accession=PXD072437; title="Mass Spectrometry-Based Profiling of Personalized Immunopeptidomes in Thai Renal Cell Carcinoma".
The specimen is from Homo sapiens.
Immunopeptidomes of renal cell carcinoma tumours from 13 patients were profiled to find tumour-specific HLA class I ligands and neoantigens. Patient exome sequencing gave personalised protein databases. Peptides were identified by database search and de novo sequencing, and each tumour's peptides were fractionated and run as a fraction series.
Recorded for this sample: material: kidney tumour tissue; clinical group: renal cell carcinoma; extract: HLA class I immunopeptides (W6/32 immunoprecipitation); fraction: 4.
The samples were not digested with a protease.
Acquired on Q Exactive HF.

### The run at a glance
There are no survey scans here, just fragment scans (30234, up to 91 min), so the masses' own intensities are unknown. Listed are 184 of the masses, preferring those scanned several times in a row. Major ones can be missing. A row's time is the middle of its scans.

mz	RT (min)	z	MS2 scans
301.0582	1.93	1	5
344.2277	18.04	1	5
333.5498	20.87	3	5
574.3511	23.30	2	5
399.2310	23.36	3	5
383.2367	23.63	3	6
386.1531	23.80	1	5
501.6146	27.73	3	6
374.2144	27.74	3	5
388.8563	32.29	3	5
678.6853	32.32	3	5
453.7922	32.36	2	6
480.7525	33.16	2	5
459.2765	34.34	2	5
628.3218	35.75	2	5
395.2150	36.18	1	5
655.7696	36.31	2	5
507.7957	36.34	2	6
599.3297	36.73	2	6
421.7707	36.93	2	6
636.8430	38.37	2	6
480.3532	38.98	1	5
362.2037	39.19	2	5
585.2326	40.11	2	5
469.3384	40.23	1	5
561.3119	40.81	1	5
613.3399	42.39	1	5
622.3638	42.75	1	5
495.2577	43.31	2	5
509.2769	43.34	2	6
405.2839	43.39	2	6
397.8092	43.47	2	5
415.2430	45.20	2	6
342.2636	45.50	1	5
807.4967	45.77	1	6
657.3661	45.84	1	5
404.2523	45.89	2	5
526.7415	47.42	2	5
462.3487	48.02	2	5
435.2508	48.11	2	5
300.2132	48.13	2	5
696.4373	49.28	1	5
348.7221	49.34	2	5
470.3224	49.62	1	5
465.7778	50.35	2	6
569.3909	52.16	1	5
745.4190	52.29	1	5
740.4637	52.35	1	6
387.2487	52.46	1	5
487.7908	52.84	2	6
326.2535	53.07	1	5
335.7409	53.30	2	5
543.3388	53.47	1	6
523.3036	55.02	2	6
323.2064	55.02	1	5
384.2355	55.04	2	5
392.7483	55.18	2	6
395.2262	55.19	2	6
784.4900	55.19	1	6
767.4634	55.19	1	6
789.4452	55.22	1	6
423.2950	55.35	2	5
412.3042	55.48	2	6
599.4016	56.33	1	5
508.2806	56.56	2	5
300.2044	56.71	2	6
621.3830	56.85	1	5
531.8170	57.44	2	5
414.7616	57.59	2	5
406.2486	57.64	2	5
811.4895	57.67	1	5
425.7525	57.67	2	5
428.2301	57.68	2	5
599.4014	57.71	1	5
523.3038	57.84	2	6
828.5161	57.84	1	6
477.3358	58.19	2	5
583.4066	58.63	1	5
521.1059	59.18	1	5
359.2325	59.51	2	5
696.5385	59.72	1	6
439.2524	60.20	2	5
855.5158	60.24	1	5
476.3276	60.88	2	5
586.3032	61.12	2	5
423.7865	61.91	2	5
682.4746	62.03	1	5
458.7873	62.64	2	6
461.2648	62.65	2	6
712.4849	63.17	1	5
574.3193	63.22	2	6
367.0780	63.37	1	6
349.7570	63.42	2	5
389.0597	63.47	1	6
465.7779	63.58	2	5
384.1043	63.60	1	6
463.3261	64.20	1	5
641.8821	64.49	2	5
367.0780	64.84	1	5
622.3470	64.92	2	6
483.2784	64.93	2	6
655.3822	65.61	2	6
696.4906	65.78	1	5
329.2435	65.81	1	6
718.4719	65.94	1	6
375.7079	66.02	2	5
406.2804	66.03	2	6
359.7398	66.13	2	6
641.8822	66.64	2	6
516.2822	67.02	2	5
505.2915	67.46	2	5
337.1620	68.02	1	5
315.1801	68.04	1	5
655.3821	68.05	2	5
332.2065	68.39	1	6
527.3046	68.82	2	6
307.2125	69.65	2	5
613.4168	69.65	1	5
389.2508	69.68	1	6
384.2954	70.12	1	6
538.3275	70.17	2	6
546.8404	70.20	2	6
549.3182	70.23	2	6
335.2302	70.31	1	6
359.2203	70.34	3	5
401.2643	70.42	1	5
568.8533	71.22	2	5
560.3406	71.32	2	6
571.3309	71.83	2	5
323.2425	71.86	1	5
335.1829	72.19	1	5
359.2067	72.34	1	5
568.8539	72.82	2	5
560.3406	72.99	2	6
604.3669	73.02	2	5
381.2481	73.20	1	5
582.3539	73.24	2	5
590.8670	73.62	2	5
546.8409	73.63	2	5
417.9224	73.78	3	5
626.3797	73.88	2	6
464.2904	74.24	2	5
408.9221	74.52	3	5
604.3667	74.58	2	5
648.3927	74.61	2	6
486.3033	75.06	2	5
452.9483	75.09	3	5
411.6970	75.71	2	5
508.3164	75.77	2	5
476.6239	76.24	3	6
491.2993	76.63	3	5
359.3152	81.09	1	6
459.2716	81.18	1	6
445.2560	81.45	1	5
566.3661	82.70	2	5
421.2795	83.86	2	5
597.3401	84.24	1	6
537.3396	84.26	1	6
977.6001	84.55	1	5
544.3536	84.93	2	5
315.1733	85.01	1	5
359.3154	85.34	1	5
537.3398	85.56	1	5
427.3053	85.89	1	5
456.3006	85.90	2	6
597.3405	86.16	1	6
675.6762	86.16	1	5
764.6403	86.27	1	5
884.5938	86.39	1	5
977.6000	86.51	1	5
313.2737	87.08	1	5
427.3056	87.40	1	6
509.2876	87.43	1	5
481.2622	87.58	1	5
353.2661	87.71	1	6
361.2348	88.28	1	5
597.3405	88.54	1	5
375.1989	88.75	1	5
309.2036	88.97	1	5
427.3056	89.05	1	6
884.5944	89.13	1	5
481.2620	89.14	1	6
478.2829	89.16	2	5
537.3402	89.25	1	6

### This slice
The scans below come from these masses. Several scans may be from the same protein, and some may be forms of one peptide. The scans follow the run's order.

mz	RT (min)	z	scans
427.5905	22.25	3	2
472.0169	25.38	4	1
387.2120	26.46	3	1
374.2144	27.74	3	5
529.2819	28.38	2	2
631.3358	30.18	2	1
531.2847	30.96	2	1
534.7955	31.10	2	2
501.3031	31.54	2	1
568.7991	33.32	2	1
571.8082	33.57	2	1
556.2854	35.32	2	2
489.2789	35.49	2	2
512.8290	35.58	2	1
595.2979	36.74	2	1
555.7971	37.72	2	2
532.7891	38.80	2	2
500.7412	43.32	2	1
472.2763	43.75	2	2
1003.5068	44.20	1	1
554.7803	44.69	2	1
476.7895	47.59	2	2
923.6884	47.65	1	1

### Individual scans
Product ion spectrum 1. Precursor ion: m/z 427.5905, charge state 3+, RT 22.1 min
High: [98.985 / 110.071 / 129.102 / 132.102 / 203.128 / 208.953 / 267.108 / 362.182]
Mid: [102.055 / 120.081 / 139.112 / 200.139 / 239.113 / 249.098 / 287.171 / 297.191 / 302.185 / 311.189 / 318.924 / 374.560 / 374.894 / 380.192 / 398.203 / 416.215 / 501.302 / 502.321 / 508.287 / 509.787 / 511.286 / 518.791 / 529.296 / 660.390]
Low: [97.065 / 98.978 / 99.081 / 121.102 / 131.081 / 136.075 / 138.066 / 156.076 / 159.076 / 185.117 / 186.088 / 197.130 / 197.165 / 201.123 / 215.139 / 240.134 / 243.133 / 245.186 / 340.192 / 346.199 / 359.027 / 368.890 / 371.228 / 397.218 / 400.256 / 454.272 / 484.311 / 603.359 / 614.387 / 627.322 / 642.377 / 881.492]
Fragment matches:
y1 +L 132.102
y2 +L 245.186
y4 +KE 502.321
y6 +SA 660.390
b2 +HE 267.108
b3 +L 380.192
b4 +K 508.287
b5++ +I 311.189
b8++ +SAK 454.272
b9++ +E 518.791
y4-H2O 484.311
y6-H2O 642.377
b2-H2O 249.098
b3-H2O 362.182
b5-H2O 603.359
b5-H2O++ 302.185
b9-H2O++ 509.787
a2 239.113
SA-CO internal 131.081
SA internal 159.076
AK internal 200.139
IS internal 201.123
EL-CO internal 215.139
EL internal 243.133
SAK internal 287.171
ELK internal 371.228
KISA internal 400.256
SAKE internal 416.215
imm E 102.055
imm H 110.071
Putative peptide: HELKISAKELL - 99%
Source protein: WD repeat-containing protein 72 (WDR72, Q3MJ13)

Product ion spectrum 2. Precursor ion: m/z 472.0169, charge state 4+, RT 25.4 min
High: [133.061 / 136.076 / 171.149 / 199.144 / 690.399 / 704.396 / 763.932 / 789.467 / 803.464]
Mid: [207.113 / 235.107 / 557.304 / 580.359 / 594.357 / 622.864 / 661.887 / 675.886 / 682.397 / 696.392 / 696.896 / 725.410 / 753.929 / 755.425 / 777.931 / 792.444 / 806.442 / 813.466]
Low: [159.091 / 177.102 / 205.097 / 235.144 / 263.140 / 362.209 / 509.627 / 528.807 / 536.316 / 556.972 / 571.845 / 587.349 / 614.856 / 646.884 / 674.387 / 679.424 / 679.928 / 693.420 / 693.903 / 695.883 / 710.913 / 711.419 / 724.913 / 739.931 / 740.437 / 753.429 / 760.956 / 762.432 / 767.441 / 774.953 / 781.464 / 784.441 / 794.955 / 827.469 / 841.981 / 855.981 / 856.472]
Fragment matches:
y2 +GG 133.061
y14++ 762.432
b2 +VV 199.144
b3 +Y 362.209
b12++ 693.420
b13++ +Y 774.953
b14++ +G 803.464
b14-NH3++ 794.955
a2 171.149
imm Y 136.076
Putative peptide: VVYALKRQGRTLYGFGG - 90%
Source protein: Histone H4 (H4C1, P62805)

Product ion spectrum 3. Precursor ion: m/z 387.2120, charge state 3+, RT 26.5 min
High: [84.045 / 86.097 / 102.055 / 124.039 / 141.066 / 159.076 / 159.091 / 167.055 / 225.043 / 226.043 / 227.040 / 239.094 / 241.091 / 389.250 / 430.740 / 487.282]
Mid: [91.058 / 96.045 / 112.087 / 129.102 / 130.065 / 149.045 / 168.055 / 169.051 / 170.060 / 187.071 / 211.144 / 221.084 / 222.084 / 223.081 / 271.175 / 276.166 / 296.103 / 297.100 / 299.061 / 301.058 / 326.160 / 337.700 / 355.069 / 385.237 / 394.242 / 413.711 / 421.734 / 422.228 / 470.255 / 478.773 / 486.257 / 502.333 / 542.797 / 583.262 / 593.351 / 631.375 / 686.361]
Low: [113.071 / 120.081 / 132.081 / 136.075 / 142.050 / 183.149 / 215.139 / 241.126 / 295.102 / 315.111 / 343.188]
Fragment matches:
y3 +TRL 389.250
y4 +L 502.333
y5 +E 631.375
y6++ +R 394.242
y7++ +W 487.282
b2 +GE 187.071
y2-NH3 271.175
y6-H2O++ 385.237
y7-NH3++ 478.773
y8-H2O++ 542.797
a2 159.076
imm E-H2O 84.045
imm L/I 86.097
imm E 102.055
imm R-NH3 112.087
imm W 159.091
Putative peptide: GEWRELTRL - 99%
Source protein: Kelch repeat and BTB domain-containing protein 11 (KBTBD11, O94819)

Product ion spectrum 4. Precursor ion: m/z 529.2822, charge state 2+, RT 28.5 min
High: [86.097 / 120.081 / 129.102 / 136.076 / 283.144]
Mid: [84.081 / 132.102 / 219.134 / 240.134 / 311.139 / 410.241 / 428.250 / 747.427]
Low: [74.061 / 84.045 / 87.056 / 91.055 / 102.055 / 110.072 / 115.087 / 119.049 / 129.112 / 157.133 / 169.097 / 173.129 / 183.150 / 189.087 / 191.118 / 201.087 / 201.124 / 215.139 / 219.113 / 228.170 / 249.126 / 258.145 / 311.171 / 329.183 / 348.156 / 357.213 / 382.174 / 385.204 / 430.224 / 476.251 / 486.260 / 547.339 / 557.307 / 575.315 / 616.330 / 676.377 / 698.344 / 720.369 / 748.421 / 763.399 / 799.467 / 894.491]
Fragment matches:
y1 +L 132.102
y2 +S 219.134
y5 +KVT 547.339
y6 +E 676.377
y7 +A 747.427
y8 +F 894.491
b2 +YF 311.139
b3 +A 382.174
y2-H2O 201.124
b6-H2O 720.369
a2 283.144
TS internal 189.087
FA-CO internal 191.118
AE internal 201.087
FA internal 219.113
KV internal 228.170
EK-H2O internal 240.134
EK internal 258.145
AEK-H2O internal 311.171
AEK internal 329.183
FAE internal 348.156
EKV internal 357.213
AEKV internal 428.250
FAEK internal 476.251
imm T 74.061
imm E-H2O 84.045
imm K-NH3 84.081
imm L/I 86.097
imm E 102.055
imm F 120.081
imm Y 136.076
Putative peptide: YFAEKVTSL - 99%
Source protein: Cysteine-rich protein 2 (CRIP2, P52943)

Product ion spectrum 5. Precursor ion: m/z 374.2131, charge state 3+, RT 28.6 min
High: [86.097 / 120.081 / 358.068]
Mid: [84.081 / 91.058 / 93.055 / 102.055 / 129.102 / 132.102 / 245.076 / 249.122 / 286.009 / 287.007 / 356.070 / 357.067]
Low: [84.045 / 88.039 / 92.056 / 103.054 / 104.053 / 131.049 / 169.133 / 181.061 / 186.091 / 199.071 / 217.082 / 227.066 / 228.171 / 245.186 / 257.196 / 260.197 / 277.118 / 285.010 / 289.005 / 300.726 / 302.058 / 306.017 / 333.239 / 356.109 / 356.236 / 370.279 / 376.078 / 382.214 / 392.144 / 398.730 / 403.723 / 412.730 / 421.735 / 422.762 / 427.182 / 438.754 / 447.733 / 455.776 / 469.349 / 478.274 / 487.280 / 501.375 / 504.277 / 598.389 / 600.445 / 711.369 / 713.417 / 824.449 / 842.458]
Fragment matches:
y1 +L 132.102
y2 +L 245.186
y4 +KK 501.375
y5 +V 600.445
y5++ 300.726
y7++ +DE 422.762
y8++ +E 487.280
b2 +FE 277.118
b3 +D 392.144
y8-H2O++ 478.274
a2 249.122
ED-CO internal 217.082
ED-H2O internal 227.066
VK internal 228.171
ED internal 245.076
KK internal 257.196
KKL internal 370.279
VKKL internal 469.349
imm E-H2O 84.045
imm K-NH3 84.081
imm L/I 86.097
imm D 88.039
imm E 102.055
imm F 120.081
Putative peptide: FEDEVKKLL - 99%
Source protein: eIF5-mimic protein 2 (BZW1, Q7L1Q6)

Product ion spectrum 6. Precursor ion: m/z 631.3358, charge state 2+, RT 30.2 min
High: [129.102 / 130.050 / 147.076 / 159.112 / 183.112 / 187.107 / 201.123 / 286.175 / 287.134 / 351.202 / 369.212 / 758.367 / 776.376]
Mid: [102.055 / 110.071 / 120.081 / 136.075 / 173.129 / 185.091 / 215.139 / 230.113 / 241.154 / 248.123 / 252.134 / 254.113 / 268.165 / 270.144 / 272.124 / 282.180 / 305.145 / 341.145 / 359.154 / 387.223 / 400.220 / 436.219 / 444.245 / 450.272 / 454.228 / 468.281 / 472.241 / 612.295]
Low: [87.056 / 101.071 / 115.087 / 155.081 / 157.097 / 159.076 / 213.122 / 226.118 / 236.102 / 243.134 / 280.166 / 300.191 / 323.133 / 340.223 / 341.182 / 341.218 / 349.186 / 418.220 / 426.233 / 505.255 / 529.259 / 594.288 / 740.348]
Fragment matches:
y1 +Q 147.076
y2 +T 248.123
y3 +G 305.145
y8 776.376
b2 +SV 187.107
b3 +V 286.175
b4 +T 387.223
y1-NH3 130.050
y2-H2O 230.113
y3-H2O 287.134
y4-H2O 400.220
y8-H2O 758.367
b3-H2O 268.165
b4-H2O 369.212
b5-H2O 468.281
a2 159.112
PS-CO internal 157.097
GT internal 159.076
VT-CO internal 173.129
VT-H2O internal 183.112
PS internal 185.091
VT internal 201.123
PSS-H2O internal 254.113
PSS internal 272.124
VVT-H2O internal 282.180
VVT internal 300.191
PSSS internal 359.154
PSSSL internal 472.241
PSSSLG internal 529.259
imm Q 101.071
Putative peptide: SVVTVPSSSLGTQ - 99%
Source protein: Immunoglobulin gamma-1 heavy chain (P0DOX5) (or a close relative)

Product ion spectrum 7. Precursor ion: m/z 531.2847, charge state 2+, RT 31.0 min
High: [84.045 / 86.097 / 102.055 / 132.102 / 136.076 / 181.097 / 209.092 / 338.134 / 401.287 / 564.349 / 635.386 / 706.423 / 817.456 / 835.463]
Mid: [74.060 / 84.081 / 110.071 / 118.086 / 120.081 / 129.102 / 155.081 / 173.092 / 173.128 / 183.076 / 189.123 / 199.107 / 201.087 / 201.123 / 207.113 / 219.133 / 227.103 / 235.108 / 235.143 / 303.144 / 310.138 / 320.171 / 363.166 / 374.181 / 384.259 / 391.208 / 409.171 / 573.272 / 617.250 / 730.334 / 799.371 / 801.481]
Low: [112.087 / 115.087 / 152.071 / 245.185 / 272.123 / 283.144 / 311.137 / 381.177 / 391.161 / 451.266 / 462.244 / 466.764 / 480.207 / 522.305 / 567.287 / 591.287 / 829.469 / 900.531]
Fragment matches:
y1 +I 132.102
y2 +L 245.185
y3 +R 401.287
y4 +Y 564.349
y5 +A 635.386
y6 +A 706.423
y7 +E 835.463
y8++ +P 466.764
b2 +EP 227.103
y3-NH3 384.259
y7-H2O 817.456
b2-H2O 209.092
b3-H2O 338.134
b4-H2O 409.171
b5-H2O 480.207
b7-H2O 799.371
a1 102.055
a2 199.107
EA-CO internal 173.092
EA-H2O internal 183.076
EA internal 201.087
AY-CO internal 207.113
AY internal 235.108
EAA internal 272.123
YR internal 320.171
AYR internal 391.208
AAYR internal 462.244
imm E-H2O 84.045
imm L/I 86.097
imm R-NH3 112.087
imm Y 136.076
Putative peptide: EPEAAYRLI - 99%
Source protein: Chondroitin sulfate proteoglycan 4 (CSPG4, Q6UVK1)

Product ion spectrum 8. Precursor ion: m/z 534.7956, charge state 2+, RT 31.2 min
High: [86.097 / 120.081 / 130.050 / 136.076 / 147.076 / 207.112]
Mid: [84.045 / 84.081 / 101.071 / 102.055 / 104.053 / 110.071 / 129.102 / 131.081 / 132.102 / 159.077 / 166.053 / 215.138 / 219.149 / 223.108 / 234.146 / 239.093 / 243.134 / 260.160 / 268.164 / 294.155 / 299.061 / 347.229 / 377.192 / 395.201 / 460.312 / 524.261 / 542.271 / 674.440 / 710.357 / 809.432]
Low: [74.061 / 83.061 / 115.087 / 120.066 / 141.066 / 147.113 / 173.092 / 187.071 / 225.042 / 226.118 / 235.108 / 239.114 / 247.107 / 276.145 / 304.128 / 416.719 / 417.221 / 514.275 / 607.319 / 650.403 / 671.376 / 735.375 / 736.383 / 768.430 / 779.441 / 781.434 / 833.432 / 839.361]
Fragment matches:
y1 +Q 147.076
y2 +L 260.160
b3 +GVH 294.155
b4 +T 395.201
b5 +F 542.271
b7 +PA 710.357
b8 +V 809.432
y1-NH3 130.050
y2-NH3 243.134
b3-H2O 276.145
b4-H2O 377.192
b5-H2O 524.261
a2 129.102
a5 514.275
a8 781.434
HT internal 239.114
PAV internal 268.164
imm T 74.061
imm Q-NH3 84.045
imm L/I 86.097
imm Q 101.071
imm H 110.071
imm F 120.081
Putative peptide: GVHTFPAVLQ - 99%
Source protein: Immunoglobulin gamma-1 heavy chain (P0DOX5) (or a close relative)

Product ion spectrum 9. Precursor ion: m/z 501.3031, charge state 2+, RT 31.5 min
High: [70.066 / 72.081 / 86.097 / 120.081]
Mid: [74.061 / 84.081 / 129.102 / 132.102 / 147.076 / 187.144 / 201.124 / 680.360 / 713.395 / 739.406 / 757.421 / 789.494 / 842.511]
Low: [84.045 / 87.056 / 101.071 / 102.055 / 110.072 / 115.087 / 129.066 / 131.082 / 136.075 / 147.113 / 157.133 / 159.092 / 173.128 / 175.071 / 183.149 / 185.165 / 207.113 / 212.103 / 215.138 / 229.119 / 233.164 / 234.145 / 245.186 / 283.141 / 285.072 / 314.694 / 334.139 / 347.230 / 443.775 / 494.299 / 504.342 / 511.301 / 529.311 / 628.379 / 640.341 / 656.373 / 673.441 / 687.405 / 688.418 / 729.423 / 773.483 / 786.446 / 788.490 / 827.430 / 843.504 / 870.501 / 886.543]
Fragment matches:
y1 +L 132.102
y2 +I 245.186
y7 773.483
b2 +VE 229.119
b6 656.373
b7 +T 757.421
b8 +I 870.501
b7-H2O 739.406
a2 201.124
a6 628.379
a7 729.423
a8 842.511
IT-CO internal 187.144
IT internal 215.138
imm V 72.081
imm T 74.061
imm E-H2O 84.045
imm L/I 86.097
imm E 102.055
Putative peptide: VETRGITIL - 95%
Source protein: Rho GTPase-activating protein 42 (ARHGAP42, A6NI28)

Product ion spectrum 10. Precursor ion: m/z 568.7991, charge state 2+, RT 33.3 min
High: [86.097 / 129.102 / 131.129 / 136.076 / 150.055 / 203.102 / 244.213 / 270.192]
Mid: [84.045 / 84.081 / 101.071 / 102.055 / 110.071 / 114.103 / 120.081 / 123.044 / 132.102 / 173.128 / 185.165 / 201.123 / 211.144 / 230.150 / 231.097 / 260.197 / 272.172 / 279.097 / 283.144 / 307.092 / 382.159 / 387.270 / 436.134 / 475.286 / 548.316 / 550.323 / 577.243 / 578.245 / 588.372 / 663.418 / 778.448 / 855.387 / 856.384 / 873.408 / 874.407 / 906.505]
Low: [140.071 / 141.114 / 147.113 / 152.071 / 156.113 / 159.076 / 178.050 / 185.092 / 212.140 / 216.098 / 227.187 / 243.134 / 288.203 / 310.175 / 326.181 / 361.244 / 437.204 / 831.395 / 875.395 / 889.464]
Fragment matches:
y1 +L 132.102
y2 +R 288.203
y3 +V 387.270
y5 +LY 663.418
y6 +D 778.448
y7 +Q 906.505
b2 +TE 231.097
y2-H2O 270.192
b7-H2O 831.395
a2 203.102
imm E-H2O 84.045
imm L/I 86.097
imm Q 101.071
imm E 102.055
imm Y 136.076
Putative peptide: TEQDLYVRL - 99%
Source protein: Transcription factor COE2 (EBF2, Q9HAK2) (or a close relative)

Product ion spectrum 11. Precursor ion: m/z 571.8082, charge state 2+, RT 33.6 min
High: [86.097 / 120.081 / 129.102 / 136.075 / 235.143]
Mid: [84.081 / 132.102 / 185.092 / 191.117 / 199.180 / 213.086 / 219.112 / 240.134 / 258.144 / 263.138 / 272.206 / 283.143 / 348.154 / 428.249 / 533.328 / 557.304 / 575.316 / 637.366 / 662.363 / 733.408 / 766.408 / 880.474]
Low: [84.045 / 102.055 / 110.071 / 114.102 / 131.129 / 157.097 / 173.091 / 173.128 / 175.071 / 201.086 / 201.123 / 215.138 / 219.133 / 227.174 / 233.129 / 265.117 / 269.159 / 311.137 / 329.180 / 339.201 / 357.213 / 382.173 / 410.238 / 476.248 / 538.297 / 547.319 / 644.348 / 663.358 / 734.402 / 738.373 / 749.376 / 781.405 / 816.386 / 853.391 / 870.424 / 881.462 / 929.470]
Fragment matches:
y1 +L 132.102
y2 +S 219.133
y5 +KVS 533.328
y6 +E 662.363
y7 +A 733.408
y8 +F 880.474
b2 +VY 263.138
b6 738.373
y2-H2O 201.123
a2 235.143
AE-CO internal 173.091
SS internal 175.071
FA-CO internal 191.117
AE internal 201.086
FA internal 219.112
EK-H2O internal 240.134
EK internal 258.144
YF-CO internal 283.143
YF internal 311.137
AEK internal 329.180
EKV-H2O internal 339.201
FAE internal 348.154
EKV internal 357.213
YFA internal 382.173
AEKV internal 428.249
FAEK internal 476.248
imm E-H2O 84.045
imm K-NH3 84.081
imm L/I 86.097
imm E 102.055
imm F 120.081
imm Y 136.075
Putative peptide: VYFAEKVSSL - 99%
Source protein: Cysteine-rich protein 2 (CRIP2, P52943)

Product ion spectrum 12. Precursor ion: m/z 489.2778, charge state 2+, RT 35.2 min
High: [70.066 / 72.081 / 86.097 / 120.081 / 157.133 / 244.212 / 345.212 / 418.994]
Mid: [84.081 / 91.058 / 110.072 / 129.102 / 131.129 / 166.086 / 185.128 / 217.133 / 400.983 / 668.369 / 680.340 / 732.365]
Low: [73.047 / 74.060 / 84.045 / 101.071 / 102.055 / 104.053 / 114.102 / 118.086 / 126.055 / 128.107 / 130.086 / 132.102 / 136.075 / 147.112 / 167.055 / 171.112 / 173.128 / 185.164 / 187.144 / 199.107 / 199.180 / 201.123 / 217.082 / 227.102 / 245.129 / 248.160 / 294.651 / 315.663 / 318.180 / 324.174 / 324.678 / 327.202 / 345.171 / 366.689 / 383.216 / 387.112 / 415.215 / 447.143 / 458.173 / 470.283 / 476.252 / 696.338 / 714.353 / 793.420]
Fragment matches:
y1 +K 147.112
y2 +T 248.160
y3 +P 345.212
y4 +M 476.252
y6 +GF 680.340
y7 +I 793.420
b2 +AI 185.128
y1-H2O 129.102
y1-NH3 130.086
y3-H2O 327.202
a2 157.133
IG internal 171.112
PT internal 199.107
IGF internal 318.180
imm P 70.066
imm T 74.060
imm K-NH3 84.081
imm L/I 86.097
imm M 104.053
imm F 120.081
Putative peptide: AIIGFMPTK - 99%
Source protein: Ubiquitin-conjugating enzyme E2 J1 (UBE2J1, Q9Y385)

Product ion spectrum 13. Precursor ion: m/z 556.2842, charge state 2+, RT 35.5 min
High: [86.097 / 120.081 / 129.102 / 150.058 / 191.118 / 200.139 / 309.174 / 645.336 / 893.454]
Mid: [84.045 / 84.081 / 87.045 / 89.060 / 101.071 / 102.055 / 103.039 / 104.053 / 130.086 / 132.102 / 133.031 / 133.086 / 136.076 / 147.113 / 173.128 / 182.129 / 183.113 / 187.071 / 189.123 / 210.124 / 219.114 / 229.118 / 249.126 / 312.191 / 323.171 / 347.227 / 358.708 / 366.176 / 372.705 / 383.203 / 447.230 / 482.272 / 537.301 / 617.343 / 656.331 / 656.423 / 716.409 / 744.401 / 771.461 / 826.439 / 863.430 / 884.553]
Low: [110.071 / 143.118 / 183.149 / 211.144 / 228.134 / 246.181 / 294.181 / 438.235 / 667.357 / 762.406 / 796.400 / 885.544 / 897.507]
Fragment matches:
y1 +M 150.058
y2 +V 249.126
y5 +RVY 667.357
y6 +E 796.400
y7 +P 893.454
y7++ 447.230
b2 +AF 219.114
a2 191.118
PER internal 383.203
PERV internal 482.272
PERVY internal 645.336
PERVYV internal 744.401
imm E-H2O 84.045
imm E 102.055
imm M 104.053
imm F 120.081
imm Y 136.076
Putative peptide: AFPERVYVM - 99%
Source protein: GRB2-associated and regulator of MAPK protein 1 (GAREM1, Q9H706)

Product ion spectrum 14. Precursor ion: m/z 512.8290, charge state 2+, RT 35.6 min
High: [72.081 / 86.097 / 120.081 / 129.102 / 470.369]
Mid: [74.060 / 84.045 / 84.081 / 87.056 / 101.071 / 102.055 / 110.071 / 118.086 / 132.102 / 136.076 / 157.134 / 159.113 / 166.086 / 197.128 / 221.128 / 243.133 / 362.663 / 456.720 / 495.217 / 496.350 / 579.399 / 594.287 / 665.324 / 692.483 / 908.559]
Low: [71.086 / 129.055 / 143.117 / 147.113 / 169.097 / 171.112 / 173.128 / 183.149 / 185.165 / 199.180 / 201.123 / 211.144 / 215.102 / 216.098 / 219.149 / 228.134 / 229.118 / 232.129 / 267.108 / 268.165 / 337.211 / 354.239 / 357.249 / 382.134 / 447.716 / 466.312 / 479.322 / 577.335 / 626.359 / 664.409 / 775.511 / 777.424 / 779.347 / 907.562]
Fragment matches:
y1 +V 118.086
y2 +N 232.129
b2 +IP 211.144
b4 +RV 466.312
b5 +I 579.399
b6 +L 692.483
b8 +TN 907.562
y2-NH3 215.102
b7-H2O 775.511
a2 183.149
imm V 72.081
imm T 74.060
imm L/I 86.097
imm N 87.056
Putative peptide: IPRVILTNV - 99%
Source protein: Sentrin-specific protease 7 (SENP7, Q9BQF6)

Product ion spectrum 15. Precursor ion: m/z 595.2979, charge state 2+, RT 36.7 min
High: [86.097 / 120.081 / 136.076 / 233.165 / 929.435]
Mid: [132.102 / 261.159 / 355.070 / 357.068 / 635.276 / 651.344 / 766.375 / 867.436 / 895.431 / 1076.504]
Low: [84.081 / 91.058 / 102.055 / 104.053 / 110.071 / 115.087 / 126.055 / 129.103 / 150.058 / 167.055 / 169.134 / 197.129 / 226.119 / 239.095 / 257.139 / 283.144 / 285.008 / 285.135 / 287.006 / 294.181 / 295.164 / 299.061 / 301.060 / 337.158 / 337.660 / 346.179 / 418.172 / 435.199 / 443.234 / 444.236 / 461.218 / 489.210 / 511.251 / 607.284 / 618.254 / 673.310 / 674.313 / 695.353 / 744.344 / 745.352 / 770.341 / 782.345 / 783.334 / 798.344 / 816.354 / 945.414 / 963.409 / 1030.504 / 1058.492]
Fragment matches:
y1 +L 132.102
y2 +Y 295.164
y5 +RAE 651.344
y7 +YD 929.435
y8 +F 1076.504
b2 +IF 261.159
b5 +YDR 695.353
b7 +AE 895.431
b8 +Y 1058.492
a2 233.165
a7 867.436
a8 1030.504
YDR internal 435.199
imm L/I 86.097
imm E 102.055
imm F 120.081
imm Y 136.076
Putative peptide: IFYDRAEYL - 99%
Source protein: Helicase MOV-10 (MOV10, Q9HCE1)

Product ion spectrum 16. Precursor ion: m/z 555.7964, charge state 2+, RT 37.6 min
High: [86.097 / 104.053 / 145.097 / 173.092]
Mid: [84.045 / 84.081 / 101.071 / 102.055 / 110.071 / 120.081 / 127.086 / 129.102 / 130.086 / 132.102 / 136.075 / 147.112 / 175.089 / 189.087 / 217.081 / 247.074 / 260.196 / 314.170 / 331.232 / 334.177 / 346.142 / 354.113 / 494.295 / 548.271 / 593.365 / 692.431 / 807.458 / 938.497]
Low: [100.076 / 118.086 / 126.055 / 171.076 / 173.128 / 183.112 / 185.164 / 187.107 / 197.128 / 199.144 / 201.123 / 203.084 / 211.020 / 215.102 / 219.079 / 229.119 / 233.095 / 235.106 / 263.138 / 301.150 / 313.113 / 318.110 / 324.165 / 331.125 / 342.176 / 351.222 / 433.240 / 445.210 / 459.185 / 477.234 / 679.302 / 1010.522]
Fragment matches:
y1 +K 147.112
y2 +L 260.196
y3 +A 331.232
y4 +Y 494.295
y5 +V 593.365
y6 +V 692.431
y7 +D 807.458
y8 +M 938.497
b2 +TA 173.092
y1-H2O 129.102
y1-NH3 130.086
a2 145.097
AM-CO internal 175.089
DV-CO internal 187.107
VV internal 199.144
AM internal 203.084
DV internal 215.102
MD-CO internal 219.079
YA internal 235.106
MD internal 247.074
VY internal 263.138
DVV internal 314.170
AMD internal 318.110
VYA internal 334.177
MDV internal 346.142
VVYA internal 433.240
MDVV internal 445.210
DVVY internal 477.234
imm K-NH3 84.081
imm L/I 86.097
imm M 104.053
imm Y 136.075
Putative peptide: TAMDVVYALK - 99%
Source protein: Histone H4 (H4C1, P62805)

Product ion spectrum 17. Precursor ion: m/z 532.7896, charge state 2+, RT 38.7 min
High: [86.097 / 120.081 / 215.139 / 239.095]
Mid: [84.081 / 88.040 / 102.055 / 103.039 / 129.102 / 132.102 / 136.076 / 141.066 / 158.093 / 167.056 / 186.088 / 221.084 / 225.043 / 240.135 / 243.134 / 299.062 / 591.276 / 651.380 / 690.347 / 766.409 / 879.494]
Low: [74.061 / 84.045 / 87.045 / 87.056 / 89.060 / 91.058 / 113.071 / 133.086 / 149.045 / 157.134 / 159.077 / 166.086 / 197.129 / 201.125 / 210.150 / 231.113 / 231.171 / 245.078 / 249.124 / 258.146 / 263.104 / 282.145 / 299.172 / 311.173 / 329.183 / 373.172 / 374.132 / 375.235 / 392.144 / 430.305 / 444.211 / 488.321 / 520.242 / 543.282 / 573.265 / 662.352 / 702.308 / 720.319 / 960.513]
Fragment matches:
y3 +RTV 375.235
y4 +I 488.321
y5 +Y 651.380
y6 +D 766.409
y7 +L 879.494
b2 +NA 186.088
b3 +L 299.172
b6 +DYI 690.347
y2-H2O 201.125
b3-NH3 282.145
a1 87.056
a2 158.093
a6 662.352
imm T 74.061
imm L/I 86.097
imm D 88.040
imm Y 136.076
Putative peptide: NALDYIRTV - 99%
Source protein: U4/U6 small nuclear ribonucleoprotein Prp31 (PRPF31, Q8WWY3)

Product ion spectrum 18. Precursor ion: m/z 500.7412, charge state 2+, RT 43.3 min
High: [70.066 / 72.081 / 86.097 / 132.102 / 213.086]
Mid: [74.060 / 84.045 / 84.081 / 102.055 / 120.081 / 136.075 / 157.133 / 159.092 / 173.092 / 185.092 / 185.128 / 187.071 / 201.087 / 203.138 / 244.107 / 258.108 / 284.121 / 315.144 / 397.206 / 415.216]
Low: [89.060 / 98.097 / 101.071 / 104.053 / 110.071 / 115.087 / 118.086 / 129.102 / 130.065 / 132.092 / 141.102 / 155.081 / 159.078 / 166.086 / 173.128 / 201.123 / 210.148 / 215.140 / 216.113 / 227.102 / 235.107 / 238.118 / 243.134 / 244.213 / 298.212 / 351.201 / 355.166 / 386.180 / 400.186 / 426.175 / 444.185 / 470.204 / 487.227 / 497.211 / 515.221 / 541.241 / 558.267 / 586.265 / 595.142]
Fragment matches:
y1 +L 132.102
y2 +A 203.138
y4 +PD 415.216
b2 +AE 201.087
b3 +G 258.108
b4 +W 444.185
b5 +A 515.221
b6 +A 586.265
y2-H2O 185.128
y4-H2O 397.206
b4-H2O 426.175
b5-H2O 497.211
a2 173.092
a5 487.227
a6 558.267
EG-CO internal 159.078
PD-CO internal 185.092
EG internal 187.071
PD internal 213.086
GW-CO internal 216.113
GW internal 244.107
APD internal 284.121
GWA internal 315.144
GWAA internal 386.180
imm P 70.066
imm E-H2O 84.045
imm L/I 86.097
imm E 102.055
imm W 159.092
Putative peptide: AEGWAAPDAL - 99%
Source protein: Neurogenic locus notch homolog protein 1 (NOTCH1, P46531)

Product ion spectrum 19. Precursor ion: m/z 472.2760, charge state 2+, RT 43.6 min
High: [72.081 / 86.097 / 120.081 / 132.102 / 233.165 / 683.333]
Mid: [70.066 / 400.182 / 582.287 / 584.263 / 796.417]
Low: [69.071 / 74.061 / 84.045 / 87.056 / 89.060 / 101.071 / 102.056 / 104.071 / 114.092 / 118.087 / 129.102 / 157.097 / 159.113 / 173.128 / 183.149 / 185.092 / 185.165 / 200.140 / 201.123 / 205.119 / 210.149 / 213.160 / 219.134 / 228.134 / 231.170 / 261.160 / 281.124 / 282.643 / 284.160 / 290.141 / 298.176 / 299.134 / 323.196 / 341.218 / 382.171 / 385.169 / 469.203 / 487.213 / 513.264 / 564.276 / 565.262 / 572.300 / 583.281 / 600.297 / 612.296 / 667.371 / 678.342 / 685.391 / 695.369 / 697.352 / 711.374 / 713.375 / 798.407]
Fragment matches:
y1 +I 132.102
y2 +V 231.170
b3 +LPS 298.176
b5 +NT 513.264
b6 +S 600.297
b7 +L 713.375
y1-H2O 114.092
y2-H2O 213.160
b6-H2O 582.287
b7-H2O 695.369
a2 183.149
a6 572.300
a7 685.391
PS-CO internal 157.097
SL-CO internal 173.128
PS internal 185.092
SL internal 201.123
PSN-H2O internal 281.124
PSN internal 299.134
PSNT internal 400.182
PSNTS internal 487.213
imm P 70.066
imm V 72.081
imm T 74.061
imm L/I 86.097
imm N 87.056
Putative peptide: LPSNTSLVI - 75%; or LNDAVSIVL - 10%; or LNDGITVVL - 10%
Source protein: Mini-chromosome maintenance complex-binding protein (MCMBP, Q9BTE3), if the peptide is right

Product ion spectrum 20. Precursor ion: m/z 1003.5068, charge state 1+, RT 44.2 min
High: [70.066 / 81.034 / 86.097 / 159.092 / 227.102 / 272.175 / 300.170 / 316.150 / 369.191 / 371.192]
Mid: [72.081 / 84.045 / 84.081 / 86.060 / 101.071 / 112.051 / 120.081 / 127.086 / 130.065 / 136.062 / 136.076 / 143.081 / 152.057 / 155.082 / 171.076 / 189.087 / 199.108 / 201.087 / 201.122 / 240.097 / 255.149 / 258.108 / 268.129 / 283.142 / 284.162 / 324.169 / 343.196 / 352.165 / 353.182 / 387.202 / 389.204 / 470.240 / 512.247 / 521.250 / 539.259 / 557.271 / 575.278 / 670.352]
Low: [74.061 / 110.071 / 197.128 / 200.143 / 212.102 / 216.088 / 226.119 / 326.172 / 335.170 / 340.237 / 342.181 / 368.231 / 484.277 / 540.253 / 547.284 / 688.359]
Fragment matches:
y3 +PEA 316.150
b2 +WL 300.170
b3 +S 387.202
b5 +TS 575.278
b6 +I 688.359
y2-H2O 201.087
b4-H2O 470.240
b5-H2O 557.271
b6-H2O 670.352
a2 272.175
a5 547.284
ST-H2O internal 171.076
ST internal 189.087
PE-CO internal 199.108
LS internal 201.122
PE internal 227.102
LSTS internal 389.204
imm P 70.066
imm T 74.061
imm E-H2O 84.045
imm L/I 86.097
imm W 159.092
Putative peptide: WLSTSIPEA - 98%
Source protein: Fatty acid synthase (FASN, P49327)

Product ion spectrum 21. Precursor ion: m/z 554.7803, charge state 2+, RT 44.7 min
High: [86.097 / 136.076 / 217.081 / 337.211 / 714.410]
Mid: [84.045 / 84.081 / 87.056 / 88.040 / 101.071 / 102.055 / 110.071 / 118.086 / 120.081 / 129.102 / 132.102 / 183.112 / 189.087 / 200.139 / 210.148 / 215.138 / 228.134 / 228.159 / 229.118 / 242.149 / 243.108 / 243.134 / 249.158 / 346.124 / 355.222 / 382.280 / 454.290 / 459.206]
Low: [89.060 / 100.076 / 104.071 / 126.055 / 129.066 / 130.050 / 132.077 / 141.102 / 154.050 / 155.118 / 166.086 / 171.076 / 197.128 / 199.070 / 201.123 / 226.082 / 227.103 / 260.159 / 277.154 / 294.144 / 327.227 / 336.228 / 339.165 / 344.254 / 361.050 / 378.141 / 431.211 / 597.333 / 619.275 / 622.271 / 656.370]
Fragment matches:
y1 +L 132.102
y2 +Q 260.159
b2 +SE 217.081
b3 +E 346.124
b4 +I 459.206
b5 +Y 622.271
y2-H2O 242.149
y2-NH3 243.134
b2-H2O 199.070
a2 189.087
a4 431.211
IN-CO internal 200.139
IN internal 228.134
NQ internal 243.108
IY-CO internal 249.158
IY internal 277.154
imm E-H2O 84.045
imm L/I 86.097
imm N 87.056
imm Q 101.071
imm E 102.055
imm Y 136.076
Putative peptide: SEEIYINQL - 99%
Source protein: Active breakpoint cluster region-related protein (ABR, Q12979)

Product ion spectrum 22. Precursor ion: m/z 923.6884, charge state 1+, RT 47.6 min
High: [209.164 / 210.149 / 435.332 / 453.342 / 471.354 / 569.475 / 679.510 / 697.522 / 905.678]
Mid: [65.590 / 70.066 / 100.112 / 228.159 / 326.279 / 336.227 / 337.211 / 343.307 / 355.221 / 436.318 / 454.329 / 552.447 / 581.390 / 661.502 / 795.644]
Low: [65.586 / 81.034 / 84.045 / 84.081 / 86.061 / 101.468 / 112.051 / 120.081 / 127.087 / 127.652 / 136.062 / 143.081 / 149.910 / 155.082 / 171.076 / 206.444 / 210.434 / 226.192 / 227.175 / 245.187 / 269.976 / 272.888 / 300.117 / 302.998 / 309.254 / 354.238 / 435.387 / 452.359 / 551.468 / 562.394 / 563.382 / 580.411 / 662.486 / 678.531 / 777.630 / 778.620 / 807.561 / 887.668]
Fragment matches:
y2 +LL 245.187
y4 +LL 471.354
y6 +LL 697.522
b2 +LL 227.175
b4 +LL 453.342
b6 +LL 679.510
b4-H2O 435.332
b6-H2O 661.502
p-H2O 905.678
Putative peptide: LLLLLLLL - 25%; or IILLLLLI - 10%; or ILLLLLII - 10%; or something unlisted - 55%
Source protein: Nesprin-2 (SYNE2, Q8WXH0) (or a close relative), if the peptide is right

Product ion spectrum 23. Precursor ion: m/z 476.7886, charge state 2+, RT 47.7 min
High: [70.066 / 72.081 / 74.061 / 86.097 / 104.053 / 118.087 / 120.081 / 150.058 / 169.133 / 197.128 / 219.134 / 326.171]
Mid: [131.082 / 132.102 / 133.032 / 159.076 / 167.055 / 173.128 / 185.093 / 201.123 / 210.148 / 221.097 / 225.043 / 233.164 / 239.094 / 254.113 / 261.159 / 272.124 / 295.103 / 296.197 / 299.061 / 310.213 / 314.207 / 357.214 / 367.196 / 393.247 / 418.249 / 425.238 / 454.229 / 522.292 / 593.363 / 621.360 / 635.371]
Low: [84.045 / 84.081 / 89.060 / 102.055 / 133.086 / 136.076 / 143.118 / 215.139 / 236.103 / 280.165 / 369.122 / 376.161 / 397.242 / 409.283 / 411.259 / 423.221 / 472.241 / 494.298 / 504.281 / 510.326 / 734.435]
Fragment matches:
y1 +V 118.087
y2 +T 219.134
b2 +VP 197.128
b3 +V 296.197
b4 +E 425.238
b5 +P 522.292
b6 +V 621.360
y2-H2O 201.123
y3-H2O 314.207
y5-H2O 510.326
b5-H2O 504.281
a2 169.133
a4 397.242
a5 494.298
a6 593.363
LT internal 215.139
PVL internal 310.213
PVE internal 326.171
PVLT internal 411.259
PVEP internal 423.221
imm P 70.066
imm V 72.081
imm T 74.061
imm E-H2O 84.045
imm L/I 86.097
imm E 102.055
Putative peptide: VPVEPVLTV - 99%
Source protein: Pinin (PNN, Q9H307)

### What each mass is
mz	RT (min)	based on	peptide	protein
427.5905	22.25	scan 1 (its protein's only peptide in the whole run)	HELKISAKELL	WDR72 (rests on one peptide)
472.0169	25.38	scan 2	VVYALKRQGRTLYGFGG	H4C1
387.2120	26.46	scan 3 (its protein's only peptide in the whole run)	GEWRELTRL	KBTBD11 (rests on one peptide)
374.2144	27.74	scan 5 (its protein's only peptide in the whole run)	FEDEVKKLL	BZW1 (rests on one peptide)
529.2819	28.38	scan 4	YFAEKVTSL	CRIP2
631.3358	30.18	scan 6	SVVTVPSSSLGTQ	Immunoglobulin gamma-1 heavy chain (P0DOX5) (or a close relative)
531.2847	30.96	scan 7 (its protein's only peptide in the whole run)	EPEAAYRLI	CSPG4 (rests on one peptide)
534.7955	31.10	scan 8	GVHTFPAVLQ	Immunoglobulin gamma-1 heavy chain (P0DOX5) (or a close relative)
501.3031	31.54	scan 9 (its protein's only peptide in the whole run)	VETRGITIL	ARHGAP42 (rests on one peptide)
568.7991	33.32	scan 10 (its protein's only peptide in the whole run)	TEQDLYVRL	EBF2 (or a close relative) (rests on one peptide)
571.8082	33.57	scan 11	VYFAEKVSSL	CRIP2
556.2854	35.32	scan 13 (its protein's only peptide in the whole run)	AFPERVYVM	GAREM1 (rests on one peptide)
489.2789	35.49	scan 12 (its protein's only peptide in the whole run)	AIIGFMPTK	UBE2J1 (rests on one peptide)
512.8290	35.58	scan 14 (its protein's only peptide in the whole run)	IPRVILTNV	SENP7 (rests on one peptide)
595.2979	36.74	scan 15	IFYDRAEYL	MOV10
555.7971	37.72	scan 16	TAMDVVYALK	H4C1
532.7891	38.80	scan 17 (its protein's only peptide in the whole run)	NALDYIRTV	PRPF31 (rests on one peptide)
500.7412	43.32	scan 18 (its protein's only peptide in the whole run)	AEGWAAPDAL	NOTCH1 (rests on one peptide)
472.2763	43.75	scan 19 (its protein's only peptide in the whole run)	LPSNTSLVI (uncertain)	MCMBP, if the peptide is right (rests on one peptide)
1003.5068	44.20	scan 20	WLSTSIPEA	FASN
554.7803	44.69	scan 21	SEEIYINQL	ABR
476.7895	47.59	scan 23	VPVEPVLTV	PNN
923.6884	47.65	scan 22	LLLLLLLL (only a guess)	SYNE2 (or a close relative), if the peptide is right

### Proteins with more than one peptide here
- Scans 2 and 16: 2 peptides of Histone H4 (H4C1, P62805). These scans cover residues 83-103 of its 103 residues.
- Scans 4 and 11: 2 peptides of Cysteine-rich protein 2 (CRIP2, P52943). These scans cover residues 12-21 and 134-142 of its 208 residues.
- Scans 6 and 8: 2 peptides of Immunoglobulin gamma-1 heavy chain (P0DOX5). These scans cover residues 168-177 and 186-198 of its 449 residues. Each could also come from a close relative.